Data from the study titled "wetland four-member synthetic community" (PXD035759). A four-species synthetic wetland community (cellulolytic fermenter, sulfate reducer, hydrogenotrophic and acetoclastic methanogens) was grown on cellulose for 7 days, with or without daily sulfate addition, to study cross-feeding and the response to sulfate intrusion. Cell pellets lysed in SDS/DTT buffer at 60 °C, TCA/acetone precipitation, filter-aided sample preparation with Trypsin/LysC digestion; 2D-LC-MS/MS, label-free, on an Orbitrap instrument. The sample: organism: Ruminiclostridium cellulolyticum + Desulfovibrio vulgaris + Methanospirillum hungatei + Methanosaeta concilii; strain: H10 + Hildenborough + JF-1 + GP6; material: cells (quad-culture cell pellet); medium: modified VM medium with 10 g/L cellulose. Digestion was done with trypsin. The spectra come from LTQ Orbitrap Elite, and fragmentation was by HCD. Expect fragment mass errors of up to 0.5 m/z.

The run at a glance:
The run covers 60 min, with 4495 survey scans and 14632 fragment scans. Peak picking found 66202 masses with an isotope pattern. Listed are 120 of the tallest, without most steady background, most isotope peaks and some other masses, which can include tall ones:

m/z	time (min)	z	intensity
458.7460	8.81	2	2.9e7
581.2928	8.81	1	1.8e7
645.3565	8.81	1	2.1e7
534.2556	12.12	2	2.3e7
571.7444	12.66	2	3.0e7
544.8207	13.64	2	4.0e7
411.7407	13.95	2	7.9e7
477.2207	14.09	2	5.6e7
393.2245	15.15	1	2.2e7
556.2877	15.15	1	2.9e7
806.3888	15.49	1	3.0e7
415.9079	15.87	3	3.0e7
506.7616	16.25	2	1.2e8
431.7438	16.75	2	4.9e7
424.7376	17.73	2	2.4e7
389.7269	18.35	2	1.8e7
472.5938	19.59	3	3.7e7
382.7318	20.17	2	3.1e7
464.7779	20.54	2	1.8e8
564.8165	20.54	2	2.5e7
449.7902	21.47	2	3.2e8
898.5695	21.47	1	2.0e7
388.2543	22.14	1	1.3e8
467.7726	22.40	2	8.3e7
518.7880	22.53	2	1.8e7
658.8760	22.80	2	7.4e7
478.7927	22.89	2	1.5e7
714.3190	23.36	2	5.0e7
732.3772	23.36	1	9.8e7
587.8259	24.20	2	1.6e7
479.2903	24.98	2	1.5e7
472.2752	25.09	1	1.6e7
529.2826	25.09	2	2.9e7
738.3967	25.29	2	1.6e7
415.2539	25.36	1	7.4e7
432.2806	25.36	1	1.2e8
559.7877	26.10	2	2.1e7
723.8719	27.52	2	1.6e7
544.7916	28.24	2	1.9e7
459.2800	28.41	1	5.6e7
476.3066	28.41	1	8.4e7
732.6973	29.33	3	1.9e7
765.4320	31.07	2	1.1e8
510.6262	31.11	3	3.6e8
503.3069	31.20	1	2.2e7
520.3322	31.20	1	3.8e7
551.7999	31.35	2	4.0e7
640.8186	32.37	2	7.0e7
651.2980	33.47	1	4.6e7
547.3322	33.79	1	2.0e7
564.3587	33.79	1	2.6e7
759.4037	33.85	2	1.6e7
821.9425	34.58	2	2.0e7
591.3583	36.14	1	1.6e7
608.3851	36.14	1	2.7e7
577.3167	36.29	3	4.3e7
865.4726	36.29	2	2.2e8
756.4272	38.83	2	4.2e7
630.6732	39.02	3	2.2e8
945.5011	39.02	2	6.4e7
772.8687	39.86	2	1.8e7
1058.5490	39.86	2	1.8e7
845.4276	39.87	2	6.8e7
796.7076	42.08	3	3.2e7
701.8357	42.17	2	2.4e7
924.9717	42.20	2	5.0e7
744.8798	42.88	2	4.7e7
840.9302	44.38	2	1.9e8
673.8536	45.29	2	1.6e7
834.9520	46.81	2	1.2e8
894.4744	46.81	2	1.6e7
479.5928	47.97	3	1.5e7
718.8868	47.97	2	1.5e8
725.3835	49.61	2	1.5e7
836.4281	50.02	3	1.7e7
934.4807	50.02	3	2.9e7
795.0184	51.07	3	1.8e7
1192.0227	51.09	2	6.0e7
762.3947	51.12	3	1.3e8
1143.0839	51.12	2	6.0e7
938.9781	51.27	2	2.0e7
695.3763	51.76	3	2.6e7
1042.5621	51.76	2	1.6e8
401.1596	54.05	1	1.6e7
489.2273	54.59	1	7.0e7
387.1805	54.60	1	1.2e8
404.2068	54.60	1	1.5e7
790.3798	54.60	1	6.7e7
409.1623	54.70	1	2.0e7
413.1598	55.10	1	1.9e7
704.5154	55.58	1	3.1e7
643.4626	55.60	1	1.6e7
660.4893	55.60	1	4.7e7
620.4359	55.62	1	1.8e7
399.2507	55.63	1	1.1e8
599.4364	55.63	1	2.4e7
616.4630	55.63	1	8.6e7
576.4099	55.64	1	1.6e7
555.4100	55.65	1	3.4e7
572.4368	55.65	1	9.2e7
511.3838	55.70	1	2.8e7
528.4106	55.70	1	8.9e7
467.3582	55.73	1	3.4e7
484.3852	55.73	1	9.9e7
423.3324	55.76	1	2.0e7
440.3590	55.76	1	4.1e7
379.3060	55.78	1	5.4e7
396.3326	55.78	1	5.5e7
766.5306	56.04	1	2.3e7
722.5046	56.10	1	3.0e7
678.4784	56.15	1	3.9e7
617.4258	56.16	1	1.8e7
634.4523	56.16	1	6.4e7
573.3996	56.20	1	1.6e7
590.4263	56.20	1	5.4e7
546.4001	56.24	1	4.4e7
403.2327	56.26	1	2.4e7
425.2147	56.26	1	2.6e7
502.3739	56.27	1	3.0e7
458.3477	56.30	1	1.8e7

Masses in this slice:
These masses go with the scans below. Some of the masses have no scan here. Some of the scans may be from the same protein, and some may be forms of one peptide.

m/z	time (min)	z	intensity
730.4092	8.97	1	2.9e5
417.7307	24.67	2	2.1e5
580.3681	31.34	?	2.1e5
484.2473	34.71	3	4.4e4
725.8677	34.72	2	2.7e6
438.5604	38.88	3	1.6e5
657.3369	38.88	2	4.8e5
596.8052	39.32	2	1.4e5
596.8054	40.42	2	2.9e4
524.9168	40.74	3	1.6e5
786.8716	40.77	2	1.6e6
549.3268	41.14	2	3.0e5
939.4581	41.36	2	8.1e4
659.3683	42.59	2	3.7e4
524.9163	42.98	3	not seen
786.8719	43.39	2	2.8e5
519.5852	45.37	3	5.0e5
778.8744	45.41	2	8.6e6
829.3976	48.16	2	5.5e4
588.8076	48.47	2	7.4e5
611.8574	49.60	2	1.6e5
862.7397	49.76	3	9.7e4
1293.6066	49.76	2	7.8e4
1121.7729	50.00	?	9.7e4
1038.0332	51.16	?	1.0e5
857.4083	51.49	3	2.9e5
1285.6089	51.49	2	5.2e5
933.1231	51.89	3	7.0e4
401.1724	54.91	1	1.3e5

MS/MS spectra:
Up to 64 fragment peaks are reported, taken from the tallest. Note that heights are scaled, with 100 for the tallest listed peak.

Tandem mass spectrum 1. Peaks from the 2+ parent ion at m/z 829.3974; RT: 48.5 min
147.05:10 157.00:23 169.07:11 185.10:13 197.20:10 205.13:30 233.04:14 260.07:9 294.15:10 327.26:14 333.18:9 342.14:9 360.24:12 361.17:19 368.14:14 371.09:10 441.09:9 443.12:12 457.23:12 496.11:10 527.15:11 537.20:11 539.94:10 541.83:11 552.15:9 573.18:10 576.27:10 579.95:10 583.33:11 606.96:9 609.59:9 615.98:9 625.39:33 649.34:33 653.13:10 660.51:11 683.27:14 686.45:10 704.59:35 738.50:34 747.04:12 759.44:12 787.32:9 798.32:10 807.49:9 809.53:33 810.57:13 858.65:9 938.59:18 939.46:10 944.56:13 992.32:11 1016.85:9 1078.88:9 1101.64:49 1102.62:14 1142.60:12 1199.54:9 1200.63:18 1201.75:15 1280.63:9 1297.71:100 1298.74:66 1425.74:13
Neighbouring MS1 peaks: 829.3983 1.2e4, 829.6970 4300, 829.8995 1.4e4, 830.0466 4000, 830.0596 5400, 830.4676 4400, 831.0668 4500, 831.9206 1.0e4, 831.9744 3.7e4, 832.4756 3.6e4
Match: TMQPVYEAIESYAR (confidence 99%)
From: Transcription activator effector binding (Ccel_3263, B8I0Z6)
Fragment annotation:
ion	m/z
y5	625.39
y6	738.50
y7	809.53
y8	938.59
y9	1101.64
y10	1200.63
y11	1297.71
y11^2	649.34
y12	1425.74
b2	233.04
b3	361.17
y12-18^2	704.59
a2	205.13
a3	333.18
y7 13C	810.57
y8 13C	939.46
y9 13C	1102.62
y10 13C	1201.75
y11 13C	1298.74

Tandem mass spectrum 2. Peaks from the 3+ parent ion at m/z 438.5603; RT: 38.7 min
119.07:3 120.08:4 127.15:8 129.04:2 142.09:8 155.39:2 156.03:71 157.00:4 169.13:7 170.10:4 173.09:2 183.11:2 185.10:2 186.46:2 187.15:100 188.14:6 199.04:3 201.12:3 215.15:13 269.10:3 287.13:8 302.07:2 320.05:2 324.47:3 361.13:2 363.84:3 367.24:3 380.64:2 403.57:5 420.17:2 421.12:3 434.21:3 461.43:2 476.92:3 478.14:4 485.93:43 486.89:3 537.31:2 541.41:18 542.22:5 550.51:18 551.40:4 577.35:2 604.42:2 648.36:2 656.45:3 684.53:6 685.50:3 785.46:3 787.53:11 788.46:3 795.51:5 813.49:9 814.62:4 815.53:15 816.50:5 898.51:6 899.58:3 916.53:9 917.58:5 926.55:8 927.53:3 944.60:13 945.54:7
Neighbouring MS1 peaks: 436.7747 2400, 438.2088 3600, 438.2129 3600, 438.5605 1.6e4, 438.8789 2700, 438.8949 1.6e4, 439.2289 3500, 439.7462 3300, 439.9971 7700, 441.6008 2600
Match: DVEPIRVAFMH (confidence 99%)
From: Transcription activator effector binding (Ccel_3263, B8I0Z6)
Fragment annotation:
ion	m/z
y1	156.03
y2	287.13
y3	434.21
y5	604.42
y8^2	485.93
y9^2	550.51
b2	215.15
y9-18^2	541.41
a2	187.15
immonium F	120.08

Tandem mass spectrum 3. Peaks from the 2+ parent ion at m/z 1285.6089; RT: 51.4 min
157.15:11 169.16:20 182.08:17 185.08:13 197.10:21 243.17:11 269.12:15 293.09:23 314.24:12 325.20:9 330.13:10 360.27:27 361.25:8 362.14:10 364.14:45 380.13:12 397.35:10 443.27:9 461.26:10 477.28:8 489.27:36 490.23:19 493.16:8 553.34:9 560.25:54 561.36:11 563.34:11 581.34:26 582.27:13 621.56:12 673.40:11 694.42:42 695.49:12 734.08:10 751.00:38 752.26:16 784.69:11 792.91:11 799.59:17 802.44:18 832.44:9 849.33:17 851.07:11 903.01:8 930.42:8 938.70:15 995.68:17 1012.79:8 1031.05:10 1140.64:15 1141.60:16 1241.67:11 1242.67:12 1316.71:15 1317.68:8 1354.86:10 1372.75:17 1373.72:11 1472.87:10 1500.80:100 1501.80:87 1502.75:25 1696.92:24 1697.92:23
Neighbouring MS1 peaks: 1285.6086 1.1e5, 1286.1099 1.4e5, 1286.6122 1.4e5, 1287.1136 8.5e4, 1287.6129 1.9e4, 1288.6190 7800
Match: AISATHIGPYETMQPVYEAIESY (confidence 99%)
From: Transcription activator effector binding (Ccel_3263, B8I0Z6)
Fragment annotation:
ion	m/z
y1	182.08
y2	269.12
y5	582.27
b2	185.08
b6	581.34
b7	694.42
b11	1140.64
b12	1241.67
b12^2	621.56
b13	1372.75
b14	1500.80
b14^2	751.00
b15^2	799.59
b16	1696.92
y3-18	380.13
y4-18	493.16
b4-18	325.20
b6-18	563.34
a2	157.15
a6	553.34
b7 13C	695.49
b13 13C	1373.72
b14 13C	1501.80
b16 13C	1697.92

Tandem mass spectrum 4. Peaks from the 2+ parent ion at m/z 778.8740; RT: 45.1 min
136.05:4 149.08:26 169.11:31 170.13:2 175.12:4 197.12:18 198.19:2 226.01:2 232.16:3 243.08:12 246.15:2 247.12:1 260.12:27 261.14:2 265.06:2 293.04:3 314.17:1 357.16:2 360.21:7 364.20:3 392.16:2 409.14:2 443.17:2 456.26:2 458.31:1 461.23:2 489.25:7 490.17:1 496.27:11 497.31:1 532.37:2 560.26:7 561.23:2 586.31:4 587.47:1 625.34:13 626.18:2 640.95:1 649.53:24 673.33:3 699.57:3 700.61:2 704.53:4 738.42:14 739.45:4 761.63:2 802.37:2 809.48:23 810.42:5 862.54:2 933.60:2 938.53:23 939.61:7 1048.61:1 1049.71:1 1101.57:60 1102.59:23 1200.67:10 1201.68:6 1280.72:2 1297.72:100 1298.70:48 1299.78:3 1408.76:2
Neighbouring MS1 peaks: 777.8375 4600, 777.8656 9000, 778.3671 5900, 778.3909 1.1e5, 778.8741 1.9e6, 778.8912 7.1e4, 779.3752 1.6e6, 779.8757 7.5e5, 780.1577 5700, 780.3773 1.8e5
Compared with scan 1, this peptide measures about 101.05 Da lighter. The peaks in common include scan 1's y5, y6, y7, y8, y9, y10, y11 and y11^2. Shifted by that mass: scan 1's b3 to 260.12 (b2 here).
Match: MQPVYEAIESYAR (confidence 99%)
From: Transcription activator effector binding (Ccel_3263, B8I0Z6)
Fragment annotation:
ion	m/z
y1	175.12
y2	246.15
y3	409.14
y4	496.27
y5	625.34
y6	738.42
y7	809.48
y8	938.53
y9	1101.57
y10	1200.67
y11	1297.72
y11^2	649.53
b2	260.12
b3	357.16
b4	456.26
y12-18^2	704.53
b2-17	243.08
a2	232.16
immonium Y	136.05
y4 13C	497.31
y5 13C	626.18
y6 13C	739.45
y7 13C	810.42
y8 13C	939.61
y9 13C	1102.59
y10 13C	1201.68
y11 13C	1298.70

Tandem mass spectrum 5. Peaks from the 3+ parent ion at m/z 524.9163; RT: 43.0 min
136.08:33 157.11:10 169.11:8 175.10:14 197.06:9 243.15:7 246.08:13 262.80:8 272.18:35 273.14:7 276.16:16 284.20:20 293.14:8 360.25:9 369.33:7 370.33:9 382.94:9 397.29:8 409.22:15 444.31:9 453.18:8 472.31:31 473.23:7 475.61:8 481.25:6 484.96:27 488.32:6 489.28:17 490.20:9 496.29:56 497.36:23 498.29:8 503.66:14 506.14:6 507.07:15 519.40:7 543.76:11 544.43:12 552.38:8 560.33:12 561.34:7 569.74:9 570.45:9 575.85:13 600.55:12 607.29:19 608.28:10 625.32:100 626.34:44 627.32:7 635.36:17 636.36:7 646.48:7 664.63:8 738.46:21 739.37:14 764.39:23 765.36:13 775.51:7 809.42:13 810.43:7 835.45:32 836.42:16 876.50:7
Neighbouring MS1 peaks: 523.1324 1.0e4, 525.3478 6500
Against scan 4, the neutral mass is about 15.99 Da heavier. Shared peaks include scan 4's y1, y2, y3, y4, y5, y6 and y7. Moved by the same mass: that scan's b2 to 276.16, b4 to 472.31.
Match: M(+15.99)QPVYEAIESYAR (confidence 99%)
From: Transcription activator effector binding (Ccel_3263, B8I0Z6)
Fragment annotation:
ion	m/z
y1	175.10
y2	246.08
y3	409.22
y4	496.29
y5	625.32
y6	738.46
y7	809.42
b2	276.16
b4	472.31
b5	635.36
b6	764.39
b6^2	382.94
b7	835.45
b11^2	664.63
y1-18	157.11
a4	444.31
y5-18 or a5	607.29
immonium Y	136.08
b4 13C	473.23
y4 13C	497.36
y5 13C	626.34
b5 13C	636.36
b6 13C	765.36
y7 13C	810.43
b7 13C	836.42

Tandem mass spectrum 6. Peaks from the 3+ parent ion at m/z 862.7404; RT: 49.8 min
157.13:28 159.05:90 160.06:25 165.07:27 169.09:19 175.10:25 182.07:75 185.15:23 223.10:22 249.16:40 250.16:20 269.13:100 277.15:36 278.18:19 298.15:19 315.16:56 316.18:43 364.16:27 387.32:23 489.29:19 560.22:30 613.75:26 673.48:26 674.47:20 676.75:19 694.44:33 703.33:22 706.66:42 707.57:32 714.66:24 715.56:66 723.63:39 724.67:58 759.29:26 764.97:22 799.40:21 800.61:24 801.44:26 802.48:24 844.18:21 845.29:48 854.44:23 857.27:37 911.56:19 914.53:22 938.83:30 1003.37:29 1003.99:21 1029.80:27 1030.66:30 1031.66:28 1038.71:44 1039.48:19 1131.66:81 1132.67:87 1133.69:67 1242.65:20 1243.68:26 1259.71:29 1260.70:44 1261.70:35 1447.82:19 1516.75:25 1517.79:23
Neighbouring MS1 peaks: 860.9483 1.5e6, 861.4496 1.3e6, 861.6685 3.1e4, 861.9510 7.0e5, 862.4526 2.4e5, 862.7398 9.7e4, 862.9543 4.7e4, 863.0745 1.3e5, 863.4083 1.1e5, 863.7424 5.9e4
Compared with scan 3, the neutral mass is about 16.00 Da heavier. Shared peaks include that scan's b2, b7, y1 and y2. Moved by the same mass, divided by the ion's charge: scan 3's b14 to 1516.75, b14^2 to 759.29.
Match: AISATHIGPYETM(+15.99)QPVYEAIESY (confidence 90%)
From: Transcription activator effector binding (Ccel_3263, B8I0Z6)
Fragment annotation:
ion	m/z
y1	182.07
y2	269.13
b2	185.15
b7	694.44
b14	1516.75
b14^2	759.29
b17^2	938.83
b18^2	1003.37
b19^2	1038.71
a2	157.13
b14 13C	1517.79

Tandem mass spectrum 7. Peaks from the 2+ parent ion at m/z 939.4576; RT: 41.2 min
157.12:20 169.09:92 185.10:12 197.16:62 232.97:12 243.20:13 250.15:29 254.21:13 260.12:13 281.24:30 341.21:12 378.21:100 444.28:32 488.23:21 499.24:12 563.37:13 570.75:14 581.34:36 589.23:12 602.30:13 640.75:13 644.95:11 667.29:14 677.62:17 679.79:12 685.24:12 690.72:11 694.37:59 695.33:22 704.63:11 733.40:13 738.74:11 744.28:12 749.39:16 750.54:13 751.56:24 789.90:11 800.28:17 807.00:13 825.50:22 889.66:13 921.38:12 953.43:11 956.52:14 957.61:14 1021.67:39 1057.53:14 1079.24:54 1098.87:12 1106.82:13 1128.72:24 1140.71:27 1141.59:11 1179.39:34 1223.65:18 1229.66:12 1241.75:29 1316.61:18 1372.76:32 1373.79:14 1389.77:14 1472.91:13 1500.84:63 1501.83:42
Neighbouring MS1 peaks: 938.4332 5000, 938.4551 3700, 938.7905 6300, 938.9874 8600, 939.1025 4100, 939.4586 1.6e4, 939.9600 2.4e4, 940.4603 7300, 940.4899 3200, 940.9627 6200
Compared with scan 3, the neutral mass is about 692.30 Da lighter. Recurring here: that scan's b2, b6, b7, b11, b12, b13 and b14.
Match: AISATHIGPYETMQPVY (confidence 99%)
From: Transcription activator effector binding (Ccel_3263, B8I0Z6)
Fragment annotation:
ion	m/z
y2	281.24
y3	378.21
b2	185.10
b5	444.28
b6	581.34
b7	694.37
b8	751.56
b11	1140.71
b12	1241.75
b13	1372.76
b14	1500.84
y4-18	488.23
b3-18	254.21
b6-18	563.37
b8-18	733.40
b12-18	1223.65
a2	157.12
b7 13C	695.33
b11 13C	1141.59
b13 13C	1373.79
b14 13C	1501.83

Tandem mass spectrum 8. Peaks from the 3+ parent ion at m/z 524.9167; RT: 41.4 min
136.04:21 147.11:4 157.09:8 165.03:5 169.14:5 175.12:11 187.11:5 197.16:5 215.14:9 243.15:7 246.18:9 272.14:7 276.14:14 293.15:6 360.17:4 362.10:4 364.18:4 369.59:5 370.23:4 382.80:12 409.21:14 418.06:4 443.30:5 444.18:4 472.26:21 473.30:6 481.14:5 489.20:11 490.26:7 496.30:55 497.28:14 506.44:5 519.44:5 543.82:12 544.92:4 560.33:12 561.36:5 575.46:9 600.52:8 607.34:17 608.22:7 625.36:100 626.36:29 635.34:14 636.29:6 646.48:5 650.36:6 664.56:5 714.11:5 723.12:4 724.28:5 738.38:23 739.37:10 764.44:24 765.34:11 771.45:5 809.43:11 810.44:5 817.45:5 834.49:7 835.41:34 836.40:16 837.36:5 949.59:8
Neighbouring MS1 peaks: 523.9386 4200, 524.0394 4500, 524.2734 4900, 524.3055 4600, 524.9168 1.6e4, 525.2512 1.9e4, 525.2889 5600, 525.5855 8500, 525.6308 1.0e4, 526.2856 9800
The same precursor as scan 5, but 2 min earlier. The peaks in common include scan 5's b7, y1, y2, y3, y4, y5, y6 and y7.
Match: M(+15.99)QPVYEAIESYAR (confidence 99%)
From: Transcription activator effector binding (Ccel_3263, B8I0Z6)
Fragment annotation:
ion	m/z
y1	175.12
y2	246.18
y3	409.21
y4	496.30
y5	625.36
y6	738.38
y7	809.43
b2	276.14
b4	472.26
b5	635.34
b6	764.44
b6^2	382.80
b7	835.41
y1-18	157.09
y5-18 or a5	607.34
immonium Y	136.04
b4 13C	473.30
y4 13C	497.28
y5 13C	626.36
b5 13C	636.29
y6 13C	739.37
b6 13C	765.34
y7 13C	810.44
b7 13C	836.40

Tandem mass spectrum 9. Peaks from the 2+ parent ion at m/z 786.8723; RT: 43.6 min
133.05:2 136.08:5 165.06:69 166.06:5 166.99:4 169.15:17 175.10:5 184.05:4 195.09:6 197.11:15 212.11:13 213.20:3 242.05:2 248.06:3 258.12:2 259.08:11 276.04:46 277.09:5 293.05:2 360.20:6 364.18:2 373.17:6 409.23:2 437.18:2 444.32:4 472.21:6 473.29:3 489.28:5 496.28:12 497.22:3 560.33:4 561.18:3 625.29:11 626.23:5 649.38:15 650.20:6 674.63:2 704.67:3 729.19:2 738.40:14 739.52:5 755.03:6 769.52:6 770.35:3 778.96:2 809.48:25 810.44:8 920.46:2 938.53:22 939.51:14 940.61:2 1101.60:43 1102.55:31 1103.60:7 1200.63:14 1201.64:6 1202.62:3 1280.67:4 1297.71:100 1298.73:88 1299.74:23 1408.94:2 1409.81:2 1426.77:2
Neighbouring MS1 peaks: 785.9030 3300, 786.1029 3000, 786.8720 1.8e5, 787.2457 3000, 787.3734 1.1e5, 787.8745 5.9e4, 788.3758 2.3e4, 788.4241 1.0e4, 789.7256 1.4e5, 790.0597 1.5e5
The same neutral mass as scan 8, at another charge, but 2 min later. Recurring here: that scan's b2, b4, y1, y3, y4, y5, y6 and y7.
Match: M(+15.99)QPVYEAIESYAR (confidence 99%)
From: Transcription activator effector binding (Ccel_3263, B8I0Z6)
Fragment annotation:
ion	m/z
y1	175.10
y3	409.23
y4	496.28
y5	625.29
y6	738.40
y7	809.48
y8	938.53
y9	1101.60
y10	1200.63
y11	1297.71
y11^2	649.38
b2	276.04
b3	373.17
b4	472.21
y11-17	1280.67
b2-18	258.12
b2-17	259.08
a2	248.06
a4	444.32
immonium Y	136.08
b4 13C	473.29
y4 13C	497.22
y5 13C	626.23
y6 13C	739.52
y7 13C	810.44
y8 13C	939.51
y9 13C	1102.55
y10 13C	1201.64
y11 13C	1298.73

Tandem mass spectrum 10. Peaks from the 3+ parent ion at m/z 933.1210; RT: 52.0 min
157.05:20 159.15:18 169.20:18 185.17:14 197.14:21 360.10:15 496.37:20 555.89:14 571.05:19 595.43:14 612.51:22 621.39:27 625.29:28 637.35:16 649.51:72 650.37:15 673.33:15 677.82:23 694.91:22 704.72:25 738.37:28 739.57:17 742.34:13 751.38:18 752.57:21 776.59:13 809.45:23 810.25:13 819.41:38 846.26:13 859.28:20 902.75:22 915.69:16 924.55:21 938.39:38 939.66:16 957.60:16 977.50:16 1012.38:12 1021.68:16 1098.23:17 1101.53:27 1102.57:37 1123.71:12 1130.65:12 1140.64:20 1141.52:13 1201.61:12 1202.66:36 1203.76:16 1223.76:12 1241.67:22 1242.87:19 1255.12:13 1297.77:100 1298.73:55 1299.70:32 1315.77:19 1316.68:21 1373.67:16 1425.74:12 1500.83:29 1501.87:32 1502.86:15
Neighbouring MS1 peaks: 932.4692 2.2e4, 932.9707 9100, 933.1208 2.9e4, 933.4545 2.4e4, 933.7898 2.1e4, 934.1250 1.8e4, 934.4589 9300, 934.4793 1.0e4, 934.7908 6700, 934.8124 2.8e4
Against scan 3, this peptide measures about 227.14 Da heavier. The peaks in common include scan 3's b2, b11, b12, b12^2 and b14. Shifted by that mass: that scan's y2 to 496.37 (y4 here), y5 to 809.45 (y7 here).
Match: AISATHIGPYETMQPVYEAIESYAR (confidence 99%)
From: Transcription activator effector binding (Ccel_3263, B8I0Z6)
Fragment annotation:
ion	m/z
y4	496.37
y5	625.29
y6	738.37
y7	809.45
y8	938.39
y9	1101.53
y11	1297.77
y11^2	649.51
y12	1425.74
y21^3	819.41
b2	185.17
b11	1140.64
b11^2	571.05
b12	1241.67
b12^2	621.39
b14	1500.83
b12-18^2	612.51
b13-18^2	677.82
b19-18^2	1021.68
y1-18 or a2	157.05
b14-17^2 or b14-18^2	742.34
y6 13C	739.57
b11 13C	1141.52
b12 13C	1242.87
y11 13C	1298.73
b14 13C	1501.87

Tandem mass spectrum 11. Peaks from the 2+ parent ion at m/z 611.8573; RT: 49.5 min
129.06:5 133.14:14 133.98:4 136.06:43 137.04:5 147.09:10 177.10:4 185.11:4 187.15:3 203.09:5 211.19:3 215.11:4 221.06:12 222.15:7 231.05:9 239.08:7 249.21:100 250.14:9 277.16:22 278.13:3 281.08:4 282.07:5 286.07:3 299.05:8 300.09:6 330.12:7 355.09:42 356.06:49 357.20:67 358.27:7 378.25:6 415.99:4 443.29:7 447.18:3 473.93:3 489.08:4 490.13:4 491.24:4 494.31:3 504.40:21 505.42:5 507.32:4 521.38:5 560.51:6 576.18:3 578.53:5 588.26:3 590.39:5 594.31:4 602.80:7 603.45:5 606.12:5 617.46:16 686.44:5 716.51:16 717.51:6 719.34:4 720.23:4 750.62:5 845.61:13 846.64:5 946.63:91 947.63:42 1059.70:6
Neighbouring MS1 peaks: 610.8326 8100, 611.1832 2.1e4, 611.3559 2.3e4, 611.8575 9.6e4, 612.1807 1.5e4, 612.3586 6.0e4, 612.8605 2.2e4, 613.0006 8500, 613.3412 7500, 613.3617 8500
Match: YITEVLFPIK (confidence 99%)
From: Transcription activator effector binding (Ccel_3263, B8I0Z6)
Fragment annotation:
ion	m/z
y1	147.09
y3	357.20
y4	504.40
y5	617.46
y6	716.51
y7	845.61
y8	946.63
y9	1059.70
b2	277.16
b3	378.25
b4	507.32
y1-18	129.06
b5-18	588.26
a2	249.21
y3 13C	358.27
y4 13C	505.42
y6 13C	717.51
y7 13C	846.64
y8 13C	947.63

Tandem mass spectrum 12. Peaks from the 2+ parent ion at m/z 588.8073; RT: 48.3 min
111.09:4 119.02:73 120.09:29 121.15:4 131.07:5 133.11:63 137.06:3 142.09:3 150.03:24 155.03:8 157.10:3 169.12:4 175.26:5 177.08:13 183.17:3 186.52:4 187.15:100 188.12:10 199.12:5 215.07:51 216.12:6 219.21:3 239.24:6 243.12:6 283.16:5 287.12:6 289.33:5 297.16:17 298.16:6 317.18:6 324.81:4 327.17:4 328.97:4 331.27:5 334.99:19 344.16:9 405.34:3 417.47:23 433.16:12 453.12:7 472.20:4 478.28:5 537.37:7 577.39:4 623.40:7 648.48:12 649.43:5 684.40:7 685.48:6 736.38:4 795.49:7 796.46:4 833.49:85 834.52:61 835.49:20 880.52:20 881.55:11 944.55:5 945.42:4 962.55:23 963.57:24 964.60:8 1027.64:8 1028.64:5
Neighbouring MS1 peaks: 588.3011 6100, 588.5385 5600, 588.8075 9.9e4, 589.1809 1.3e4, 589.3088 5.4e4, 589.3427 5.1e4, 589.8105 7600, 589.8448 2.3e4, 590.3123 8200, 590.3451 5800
Against scan 2, the neutral mass is about 137.06 Da lighter. The peaks in common include that scan's b2. Moved by the same mass, divided by the ion's charge: that scan's y2 to 150.03 (y1 here), y3 to 297.16 (y2 here), y8^2 to 417.47 (y7^2 here).
Match: DVEPIRVAFM (confidence 99%)
From: Transcription activator effector binding (Ccel_3263, B8I0Z6)
Fragment annotation:
ion	m/z
y1	150.03
y2	297.16
y5	623.40
y6	736.38
y7	833.49
y7^2	417.47
y8	962.55
b2	215.07
b3	344.16
b8	880.52
b9	1027.64
y8-18	944.55
a2	187.15
immonium F	120.09
b8 13C	881.55
b9 13C	1028.64

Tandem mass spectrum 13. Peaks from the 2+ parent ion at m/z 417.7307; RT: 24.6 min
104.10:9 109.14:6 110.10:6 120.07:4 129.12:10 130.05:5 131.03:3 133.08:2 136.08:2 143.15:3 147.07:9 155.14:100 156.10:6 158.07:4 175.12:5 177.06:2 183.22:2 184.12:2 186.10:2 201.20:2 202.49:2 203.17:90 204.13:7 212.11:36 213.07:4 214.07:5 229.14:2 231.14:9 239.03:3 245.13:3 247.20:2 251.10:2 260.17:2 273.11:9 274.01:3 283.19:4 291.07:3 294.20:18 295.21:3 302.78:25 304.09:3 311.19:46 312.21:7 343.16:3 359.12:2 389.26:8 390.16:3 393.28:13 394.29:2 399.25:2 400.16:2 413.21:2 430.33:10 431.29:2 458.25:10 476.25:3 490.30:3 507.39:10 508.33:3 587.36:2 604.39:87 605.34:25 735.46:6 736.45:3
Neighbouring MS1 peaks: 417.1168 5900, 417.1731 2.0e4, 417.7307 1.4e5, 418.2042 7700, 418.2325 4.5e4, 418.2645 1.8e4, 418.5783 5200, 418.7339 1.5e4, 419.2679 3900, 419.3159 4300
Match: VMPNVFK (confidence 99%)
From: Transcription activator effector binding (Ccel_3263, B8I0Z6)
Fragment annotation:
ion	m/z
y1	147.07
y2	294.20
y3	393.28
y4	507.39
y5	604.39
y5^2	302.78
y6	735.46
b2	231.14
y1-18	129.12
y4-17	490.30
y5-17	587.36
a2	203.17
immonium M	104.10
immonium F	120.07
y3 13C	394.29
y4 13C	508.33
y5 13C	605.34
y6 13C	736.45

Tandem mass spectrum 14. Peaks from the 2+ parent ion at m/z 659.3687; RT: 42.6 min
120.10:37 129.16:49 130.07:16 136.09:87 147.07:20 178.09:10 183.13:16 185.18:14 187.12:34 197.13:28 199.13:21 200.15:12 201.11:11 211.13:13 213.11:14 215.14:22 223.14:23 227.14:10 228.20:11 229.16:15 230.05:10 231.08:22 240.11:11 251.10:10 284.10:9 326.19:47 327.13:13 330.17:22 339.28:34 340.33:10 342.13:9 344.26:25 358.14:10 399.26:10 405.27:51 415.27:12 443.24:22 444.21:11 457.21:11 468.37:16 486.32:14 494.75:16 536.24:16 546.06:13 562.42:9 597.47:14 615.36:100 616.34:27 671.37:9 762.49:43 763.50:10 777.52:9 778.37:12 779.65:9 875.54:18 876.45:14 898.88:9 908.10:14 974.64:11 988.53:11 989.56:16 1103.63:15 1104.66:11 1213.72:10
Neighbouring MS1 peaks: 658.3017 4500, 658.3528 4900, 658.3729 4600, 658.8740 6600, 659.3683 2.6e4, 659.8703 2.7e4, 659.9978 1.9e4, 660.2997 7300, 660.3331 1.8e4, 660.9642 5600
Match: ITEVLFPIKEE (confidence 99%)
From: Transcription activator effector binding (Ccel_3263, B8I0Z6)
Fragment annotation:
ion	m/z
y3	405.27
y5	615.36
y6	762.49
y7	875.54
y8	974.64
y9	1103.63
b2	215.14
b3	344.26
b4	443.24
b2-18	197.13
b3-18	326.19
a2	187.12
a4	415.27
immonium F	120.10
y5 13C	616.34
y6 13C	763.50
y9 13C	1104.66

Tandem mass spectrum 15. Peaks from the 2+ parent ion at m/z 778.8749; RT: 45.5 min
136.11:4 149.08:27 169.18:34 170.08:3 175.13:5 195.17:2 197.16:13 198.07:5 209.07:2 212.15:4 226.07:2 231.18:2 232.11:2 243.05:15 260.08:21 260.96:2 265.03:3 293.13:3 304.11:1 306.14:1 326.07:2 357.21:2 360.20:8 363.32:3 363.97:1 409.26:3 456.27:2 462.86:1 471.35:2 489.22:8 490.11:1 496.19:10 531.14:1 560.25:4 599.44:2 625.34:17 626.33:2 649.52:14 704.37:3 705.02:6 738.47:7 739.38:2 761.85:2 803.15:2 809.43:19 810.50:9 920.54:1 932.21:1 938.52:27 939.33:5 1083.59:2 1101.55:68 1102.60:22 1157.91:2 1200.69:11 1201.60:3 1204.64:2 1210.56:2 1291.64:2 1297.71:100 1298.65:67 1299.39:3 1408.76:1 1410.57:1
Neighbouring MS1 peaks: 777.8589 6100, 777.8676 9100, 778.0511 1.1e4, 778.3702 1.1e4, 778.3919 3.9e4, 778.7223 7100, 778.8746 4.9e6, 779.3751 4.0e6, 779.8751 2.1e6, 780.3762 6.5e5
The same precursor as scan 4 and at about the same time. Recurring here: that scan's y5, y6, y7, y8, y9, y10, y11 and y11^2.
Match: MQPVYEAIESYAR (confidence 99%)
From: Transcription activator effector binding (Ccel_3263, B8I0Z6)
Fragment annotation:
ion	m/z
y1	175.13
y3	409.26
y4	496.19
y5	625.34
y6	738.47
y7	809.43
y8	938.52
y9	1101.55
y10	1200.69
y11	1297.71
y11^2	649.52
b2	260.08
b3	357.21
b4	456.27
y9-18	1083.59
y12-18^2	704.37
b2-17	243.05
a2	232.11
immonium Y	136.11
y5 13C	626.33
y6 13C	739.38
y7 13C	810.50
y8 13C	939.33
y9 13C	1102.60
y10 13C	1201.60
y11 13C	1298.65

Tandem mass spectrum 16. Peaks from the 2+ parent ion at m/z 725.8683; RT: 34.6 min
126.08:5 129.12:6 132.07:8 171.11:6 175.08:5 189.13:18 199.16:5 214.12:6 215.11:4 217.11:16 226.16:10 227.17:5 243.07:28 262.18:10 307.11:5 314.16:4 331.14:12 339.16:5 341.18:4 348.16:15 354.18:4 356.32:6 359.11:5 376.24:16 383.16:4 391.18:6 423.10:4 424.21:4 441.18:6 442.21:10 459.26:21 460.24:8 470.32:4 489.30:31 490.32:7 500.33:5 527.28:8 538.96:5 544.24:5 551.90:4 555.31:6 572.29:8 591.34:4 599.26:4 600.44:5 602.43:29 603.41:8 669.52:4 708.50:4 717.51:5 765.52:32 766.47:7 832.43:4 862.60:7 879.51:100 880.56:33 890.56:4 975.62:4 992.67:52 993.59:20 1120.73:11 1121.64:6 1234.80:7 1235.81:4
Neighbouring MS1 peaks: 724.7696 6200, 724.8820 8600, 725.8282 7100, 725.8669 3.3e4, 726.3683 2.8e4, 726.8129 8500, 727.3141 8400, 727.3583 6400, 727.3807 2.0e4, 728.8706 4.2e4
Match: SENQINYILNSR (confidence 99%)
From: Radical SAM domain protein (Ccel_2353, B8I5F1)
Fragment annotation:
ion	m/z
y1	175.08
y2	262.18
y3	376.24
y4	489.30
y5	602.43
y6	765.52
y7	879.51
y8	992.67
y9	1120.73
y10	1234.80
b2	217.11
b3	331.14
b4	459.26
b5	572.29
y3-17	359.11
y8-17	975.62
b2-18	199.16
b3-17	314.16
b4-18	441.18
b4-17	442.21
b5-17	555.31
b7-17	832.43
a2	189.13
a5	544.24
b4 13C	460.24
y4 13C	490.32
y5 13C	603.41
y6 13C	766.47
y7 13C	880.56
y8 13C	993.59
y9 13C	1121.64
y10 13C	1235.81

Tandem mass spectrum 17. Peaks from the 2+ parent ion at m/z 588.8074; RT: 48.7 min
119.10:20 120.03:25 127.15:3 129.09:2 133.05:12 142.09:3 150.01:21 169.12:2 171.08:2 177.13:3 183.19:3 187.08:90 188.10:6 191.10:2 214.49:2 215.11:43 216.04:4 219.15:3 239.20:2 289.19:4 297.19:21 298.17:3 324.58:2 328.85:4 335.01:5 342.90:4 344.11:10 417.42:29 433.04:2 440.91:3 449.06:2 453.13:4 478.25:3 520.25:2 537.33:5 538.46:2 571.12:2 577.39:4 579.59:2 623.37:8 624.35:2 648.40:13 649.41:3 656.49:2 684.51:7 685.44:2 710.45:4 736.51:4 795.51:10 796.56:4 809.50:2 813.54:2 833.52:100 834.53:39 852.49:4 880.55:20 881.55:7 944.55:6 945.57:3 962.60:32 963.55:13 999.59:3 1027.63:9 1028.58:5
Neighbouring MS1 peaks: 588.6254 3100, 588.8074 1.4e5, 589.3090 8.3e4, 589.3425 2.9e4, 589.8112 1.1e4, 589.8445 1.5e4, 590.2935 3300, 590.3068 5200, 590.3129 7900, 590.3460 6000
Same precursor as scan 12 and at about the same time. Recurring here: that scan's b9, y1, y2, y5, y6, y7, y7^2 and y8.
Match: DVEPIRVAFM (confidence 99%)
From: Transcription activator effector binding (Ccel_3263, B8I0Z6)
Fragment annotation:
ion	m/z
y1	150.01
y2	297.19
y5	623.37
y6	736.51
y7	833.52
y7^2	417.42
y8	962.60
b2	215.11
b3	344.11
b6	710.45
b7	809.50
b8	880.55
b9	1027.63
y1-17	133.05
y8-18	944.55
a2	187.08
a8	852.49
a9	999.59
immonium F	120.03
y5 13C	624.35
y7 13C	834.53
b8 13C	881.55
y8 13C	963.55
b9 13C	1028.58

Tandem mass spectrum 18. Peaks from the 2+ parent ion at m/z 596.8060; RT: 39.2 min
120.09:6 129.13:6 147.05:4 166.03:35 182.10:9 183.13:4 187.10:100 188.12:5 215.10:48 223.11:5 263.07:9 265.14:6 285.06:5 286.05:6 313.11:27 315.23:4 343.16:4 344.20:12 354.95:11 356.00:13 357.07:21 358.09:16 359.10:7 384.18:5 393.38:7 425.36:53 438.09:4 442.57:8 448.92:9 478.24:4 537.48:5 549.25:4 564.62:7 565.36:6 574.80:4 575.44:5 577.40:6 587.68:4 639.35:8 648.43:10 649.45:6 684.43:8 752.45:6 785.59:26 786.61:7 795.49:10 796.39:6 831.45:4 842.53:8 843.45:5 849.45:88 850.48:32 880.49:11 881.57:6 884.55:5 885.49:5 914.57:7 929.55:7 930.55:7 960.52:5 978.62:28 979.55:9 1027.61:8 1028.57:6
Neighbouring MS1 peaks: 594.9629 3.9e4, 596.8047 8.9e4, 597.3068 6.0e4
Against scan 17, this peptide measures about 16.00 Da heavier. The peaks in common include scan 17's b2, b3, b8 and b9. Moved by the same mass: that scan's y1 to 166.03, y2 to 313.11, y5 to 639.35, y6 to 752.45, y7 to 849.45.
Match: DVEPIRVAFM(+15.99) (confidence 99%)
From: Transcription activator effector binding (Ccel_3263, B8I0Z6)
Fragment annotation:
ion	m/z
y1	166.03
y2	313.11
y3	384.18
y5	639.35
y6	752.45
y7	849.45
y7^2	425.36
y8	978.62
b2	215.10
b3	344.20
b8	880.49
b9	1027.61
y7-18	831.45
y8-18	960.52
a2	187.10
immonium F	120.09
y7 13C	850.48
b8 13C	881.57
y8 13C	979.55
b9 13C	1028.57

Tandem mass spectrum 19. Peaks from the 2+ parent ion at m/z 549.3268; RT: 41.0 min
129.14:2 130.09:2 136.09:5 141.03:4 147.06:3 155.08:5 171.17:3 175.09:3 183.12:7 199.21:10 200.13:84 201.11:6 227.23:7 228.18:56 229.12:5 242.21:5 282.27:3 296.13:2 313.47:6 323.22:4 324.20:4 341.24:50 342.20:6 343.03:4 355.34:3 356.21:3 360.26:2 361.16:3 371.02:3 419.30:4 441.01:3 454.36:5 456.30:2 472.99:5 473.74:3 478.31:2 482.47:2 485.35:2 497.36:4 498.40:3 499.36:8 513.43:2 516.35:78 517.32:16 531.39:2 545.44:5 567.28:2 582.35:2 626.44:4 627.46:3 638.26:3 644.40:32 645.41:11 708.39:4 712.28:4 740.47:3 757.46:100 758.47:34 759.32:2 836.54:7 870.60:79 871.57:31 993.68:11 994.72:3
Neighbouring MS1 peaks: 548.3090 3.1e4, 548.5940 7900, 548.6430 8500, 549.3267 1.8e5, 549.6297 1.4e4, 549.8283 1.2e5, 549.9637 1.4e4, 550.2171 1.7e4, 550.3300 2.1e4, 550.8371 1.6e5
Match: NLILQPPFR (confidence 99%)
From: Transcription activator effector binding (Ccel_3263, B8I0Z6)
Fragment annotation:
ion	m/z
y1	175.09
y3	419.30
y4	516.35
y5	644.40
y6	757.46
y7	870.60
b2	228.18
b3	341.24
b4	454.36
b5	582.35
y4-17	499.36
y6-17	740.47
b3-18	323.22
b3-17	324.20
a2	200.13
y4 13C	517.32
y5 13C	645.41
y6 13C	758.47
y7 13C	871.57

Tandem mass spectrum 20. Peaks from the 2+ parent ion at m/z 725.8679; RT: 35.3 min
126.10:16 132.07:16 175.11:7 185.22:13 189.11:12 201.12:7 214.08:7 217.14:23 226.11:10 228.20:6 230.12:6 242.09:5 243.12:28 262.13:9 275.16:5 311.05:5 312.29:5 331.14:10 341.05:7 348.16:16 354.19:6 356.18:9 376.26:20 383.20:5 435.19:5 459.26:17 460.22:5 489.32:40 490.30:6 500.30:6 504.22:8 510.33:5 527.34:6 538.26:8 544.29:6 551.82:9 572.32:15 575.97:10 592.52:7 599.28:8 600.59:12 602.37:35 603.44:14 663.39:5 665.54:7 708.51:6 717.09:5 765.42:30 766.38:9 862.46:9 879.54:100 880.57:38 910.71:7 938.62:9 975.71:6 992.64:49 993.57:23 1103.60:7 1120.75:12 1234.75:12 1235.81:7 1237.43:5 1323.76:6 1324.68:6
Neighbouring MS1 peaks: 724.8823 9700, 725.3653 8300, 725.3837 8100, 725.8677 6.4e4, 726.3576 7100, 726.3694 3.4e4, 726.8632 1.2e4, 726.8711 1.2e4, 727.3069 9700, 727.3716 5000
The same precursor as scan 16. Shared peaks include that scan's y3, y4, y5, y6, y7, y8, y9 and y10.
Match: SENQINYILNSR (confidence 99%)
From: Radical SAM domain protein (Ccel_2353, B8I5F1)
Fragment annotation:
ion	m/z
y1	175.11
y2	262.13
y3	376.26
y4	489.32
y5	602.37
y6	765.42
y6^2	383.20
y7	879.54
y8	992.64
y9	1120.75
y10	1234.75
b2	217.14
b3	331.14
b4	459.26
b5	572.32
y7-17	862.46
y9-17	1103.60
y9-18^2	551.82
a2	189.11
a5	544.29
p-18^2	717.09
b4 13C	460.22
y4 13C	490.30
y5 13C	603.44
y6 13C	766.38
y7 13C	880.57
y8 13C	993.57
y10 13C	1235.81

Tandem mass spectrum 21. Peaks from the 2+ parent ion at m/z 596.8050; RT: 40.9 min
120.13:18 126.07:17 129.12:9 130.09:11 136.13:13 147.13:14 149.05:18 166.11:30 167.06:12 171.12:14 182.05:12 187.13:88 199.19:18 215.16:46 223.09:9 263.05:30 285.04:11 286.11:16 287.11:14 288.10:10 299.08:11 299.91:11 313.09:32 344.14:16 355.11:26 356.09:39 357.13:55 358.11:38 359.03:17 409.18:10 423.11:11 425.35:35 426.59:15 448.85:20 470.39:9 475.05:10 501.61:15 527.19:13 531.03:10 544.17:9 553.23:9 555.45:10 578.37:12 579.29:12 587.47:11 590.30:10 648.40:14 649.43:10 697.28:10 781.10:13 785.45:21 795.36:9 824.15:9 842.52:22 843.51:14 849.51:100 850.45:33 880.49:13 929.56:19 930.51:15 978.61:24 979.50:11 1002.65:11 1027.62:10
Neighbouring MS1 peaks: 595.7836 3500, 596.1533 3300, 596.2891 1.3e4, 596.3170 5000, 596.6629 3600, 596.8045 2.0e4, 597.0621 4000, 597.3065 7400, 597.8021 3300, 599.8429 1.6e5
The same precursor as scan 18, but 2 min later. Recurring here: scan 18's b3, b8, b9, y1, y2, y7, y7^2 and y8.
Match: DVEPIRVAFM(+15.99) (confidence 98%)
From: Transcription activator effector binding (Ccel_3263, B8I0Z6)
Fragment annotation:
ion	m/z
y1	166.11
y2	313.09
y7	849.51
y7^2	425.35
y8	978.61
b2	215.16
b3	344.14
b6^2	356.09
b8	880.49
b9	1027.62
a2	187.13
immonium F	120.13
y7 13C	850.45
y8 13C	979.50

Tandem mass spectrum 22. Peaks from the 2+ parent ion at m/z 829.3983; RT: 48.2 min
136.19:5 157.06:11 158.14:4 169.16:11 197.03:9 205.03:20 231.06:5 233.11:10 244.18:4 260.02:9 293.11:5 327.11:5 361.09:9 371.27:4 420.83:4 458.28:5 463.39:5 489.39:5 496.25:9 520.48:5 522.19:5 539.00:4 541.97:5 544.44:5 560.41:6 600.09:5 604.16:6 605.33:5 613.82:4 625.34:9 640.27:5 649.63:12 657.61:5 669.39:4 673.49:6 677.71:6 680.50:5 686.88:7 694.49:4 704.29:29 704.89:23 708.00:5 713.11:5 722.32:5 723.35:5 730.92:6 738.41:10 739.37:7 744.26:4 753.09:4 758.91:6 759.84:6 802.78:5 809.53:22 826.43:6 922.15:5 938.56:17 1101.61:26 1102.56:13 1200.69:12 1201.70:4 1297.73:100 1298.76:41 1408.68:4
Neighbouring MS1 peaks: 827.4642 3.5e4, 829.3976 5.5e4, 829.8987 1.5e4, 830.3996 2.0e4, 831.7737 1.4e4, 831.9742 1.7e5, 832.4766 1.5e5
Same precursor as scan 1 and at about the same time. Shared peaks include scan 1's y5, y6, y7, y8, y9, y10, y11 and y11^2.
Match: TMQPVYEAIESYAR (confidence 99%)
From: Transcription activator effector binding (Ccel_3263, B8I0Z6)
Fragment annotation:
ion	m/z
y4	496.25
y5	625.34
y6	738.41
y7	809.53
y8	938.56
y9	1101.61
y10	1200.69
y11	1297.73
y11^2	649.63
b2	233.11
b3	361.09
b4	458.28
y1-18	157.06
y12-17	1408.68
a2	205.03
immonium Y	136.19
y9 13C	1102.56
y10 13C	1201.70
y11 13C	1298.76

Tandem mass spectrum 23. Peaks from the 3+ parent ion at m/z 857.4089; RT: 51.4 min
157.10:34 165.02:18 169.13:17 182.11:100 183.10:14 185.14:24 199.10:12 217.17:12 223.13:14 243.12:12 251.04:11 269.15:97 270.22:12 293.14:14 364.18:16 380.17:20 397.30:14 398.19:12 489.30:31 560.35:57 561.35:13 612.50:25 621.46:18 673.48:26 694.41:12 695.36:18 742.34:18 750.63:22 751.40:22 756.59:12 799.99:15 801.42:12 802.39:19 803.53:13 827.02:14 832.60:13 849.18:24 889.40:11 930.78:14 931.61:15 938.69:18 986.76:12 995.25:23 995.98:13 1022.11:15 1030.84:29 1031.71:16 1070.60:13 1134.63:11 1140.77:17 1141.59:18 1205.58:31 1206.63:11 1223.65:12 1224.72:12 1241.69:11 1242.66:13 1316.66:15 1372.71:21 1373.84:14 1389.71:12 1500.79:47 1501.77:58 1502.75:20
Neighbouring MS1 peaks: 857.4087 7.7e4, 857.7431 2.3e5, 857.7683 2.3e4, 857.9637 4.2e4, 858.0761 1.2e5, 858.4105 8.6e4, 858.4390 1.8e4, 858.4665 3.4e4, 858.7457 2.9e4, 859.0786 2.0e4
Same neutral mass as scan 3, at another charge and at about the same time. Shared peaks include that scan's b2, b7, b12, b12^2, b13, b14, y1 and y2.
Match: AISATHIGPYETMQPVYEAIESY (confidence 99%)
From: Transcription activator effector binding (Ccel_3263, B8I0Z6)
Fragment annotation:
ion	m/z
y1	182.11
y2	269.15
y3	398.19
y9	1070.60
b2	185.14
b7	694.41
b12	1241.69
b12^2	621.46
b13	1372.71
b14	1500.79
b16^2	849.18
b17^2	930.78
b18^2	995.25
b19^2	1030.84
y3-18	380.17
b12-18	1223.65
b12-18^2	612.50
a2	157.10
b13 13C	1373.84

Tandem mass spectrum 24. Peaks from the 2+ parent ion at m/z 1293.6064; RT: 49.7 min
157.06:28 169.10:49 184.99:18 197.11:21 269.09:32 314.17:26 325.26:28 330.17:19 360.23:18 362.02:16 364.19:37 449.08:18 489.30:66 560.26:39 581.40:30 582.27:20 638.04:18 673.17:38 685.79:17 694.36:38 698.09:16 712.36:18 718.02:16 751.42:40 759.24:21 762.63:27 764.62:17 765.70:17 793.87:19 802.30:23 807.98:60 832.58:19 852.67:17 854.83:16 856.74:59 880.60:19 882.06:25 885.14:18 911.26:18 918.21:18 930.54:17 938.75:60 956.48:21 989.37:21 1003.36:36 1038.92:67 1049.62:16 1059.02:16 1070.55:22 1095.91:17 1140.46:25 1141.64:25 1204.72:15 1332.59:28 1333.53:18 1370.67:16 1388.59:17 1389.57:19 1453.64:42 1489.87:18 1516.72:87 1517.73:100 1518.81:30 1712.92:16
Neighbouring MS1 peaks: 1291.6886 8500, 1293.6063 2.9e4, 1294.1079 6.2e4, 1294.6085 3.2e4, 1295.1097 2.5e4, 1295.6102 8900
Same neutral mass as scan 6, at another charge and at about the same time. Shared peaks include scan 6's b2, b7, b14, b17^2 and y2.
Match: AISATHIGPYETM(+15.99)QPVYEAIESY (confidence 99%)
From: Transcription activator effector binding (Ccel_3263, B8I0Z6)
Fragment annotation:
ion	m/z
y2	269.09
y5	582.27
y9	1070.55
b2	184.99
b6	581.40
b7	694.36
b8	751.42
b11	1140.46
b13	1388.59
b14	1516.72
b16	1712.92
b17^2	938.75
b4-18	325.26
b13-18	1370.67
a2	157.06
b14 13C	1517.73

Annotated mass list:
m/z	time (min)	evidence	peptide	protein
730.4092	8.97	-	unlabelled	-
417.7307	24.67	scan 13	VMPNVFK	Transcription activator effector binding (B8I0Z6)
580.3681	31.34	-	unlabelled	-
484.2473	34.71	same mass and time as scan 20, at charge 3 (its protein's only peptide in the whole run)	SENQINYILNSR	Radical SAM domain protein (B8I5F1) (rests on one peptide)
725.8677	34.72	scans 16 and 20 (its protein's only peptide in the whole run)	SENQINYILNSR	Radical SAM domain protein (B8I5F1) (rests on one peptide)
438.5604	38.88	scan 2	DVEPIRVAFMH	Transcription activator effector binding (B8I0Z6)
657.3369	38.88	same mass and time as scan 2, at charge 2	DVEPIRVAFMH	Transcription activator effector binding (B8I0Z6)
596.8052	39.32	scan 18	DVEPIRVAFM(+15.99)	Transcription activator effector binding (B8I0Z6)
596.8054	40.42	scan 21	DVEPIRVAFM(+15.99)	Transcription activator effector binding (B8I0Z6)
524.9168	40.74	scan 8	M(+15.99)QPVYEAIESYAR	Transcription activator effector binding (B8I0Z6)
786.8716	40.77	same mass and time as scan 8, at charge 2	M(+15.99)QPVYEAIESYAR	Transcription activator effector binding (B8I0Z6)
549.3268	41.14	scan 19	NLILQPPFR	Transcription activator effector binding (B8I0Z6)
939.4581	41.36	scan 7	AISATHIGPYETMQPVY	Transcription activator effector binding (B8I0Z6)
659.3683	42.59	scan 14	ITEVLFPIKEE	Transcription activator effector binding (B8I0Z6)
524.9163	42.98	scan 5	M(+15.99)QPVYEAIESYAR	Transcription activator effector binding (B8I0Z6)
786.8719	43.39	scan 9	M(+15.99)QPVYEAIESYAR	Transcription activator effector binding (B8I0Z6)
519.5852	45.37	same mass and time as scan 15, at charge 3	MQPVYEAIESYAR	Transcription activator effector binding (B8I0Z6)
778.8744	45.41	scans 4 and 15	MQPVYEAIESYAR	Transcription activator effector binding (B8I0Z6)
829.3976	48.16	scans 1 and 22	TMQPVYEAIESYAR	Transcription activator effector binding (B8I0Z6)
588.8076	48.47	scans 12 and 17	DVEPIRVAFM	Transcription activator effector binding (B8I0Z6)
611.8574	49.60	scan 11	YITEVLFPIK	Transcription activator effector binding (B8I0Z6)
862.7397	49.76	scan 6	AISATHIGPYETM(+15.99)QPVYEAIESY	Transcription activator effector binding (B8I0Z6)
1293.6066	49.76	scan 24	AISATHIGPYETM(+15.99)QPVYEAIESY	Transcription activator effector binding (B8I0Z6)
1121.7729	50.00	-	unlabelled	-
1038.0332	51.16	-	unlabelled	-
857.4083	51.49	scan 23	AISATHIGPYETMQPVYEAIESY	Transcription activator effector binding (B8I0Z6)
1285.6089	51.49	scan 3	AISATHIGPYETMQPVYEAIESY	Transcription activator effector binding (B8I0Z6)
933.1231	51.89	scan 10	AISATHIGPYETMQPVYEAIESYAR	Transcription activator effector binding (B8I0Z6)
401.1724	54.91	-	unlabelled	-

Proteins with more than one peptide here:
- Scans 1, 2, 3, 4, 5, 6, 7, 8, 9, 10, 11, 12, 13, 14, 15, 17, 18, 19, 21, 22, 23 and 24: 11 peptides of Transcription activator effector binding (Ccel_3263, B8I0Z6). These scans cover residues 9-19, 30-36, 87-111, 114-122 and 140-151 of its 151 residues.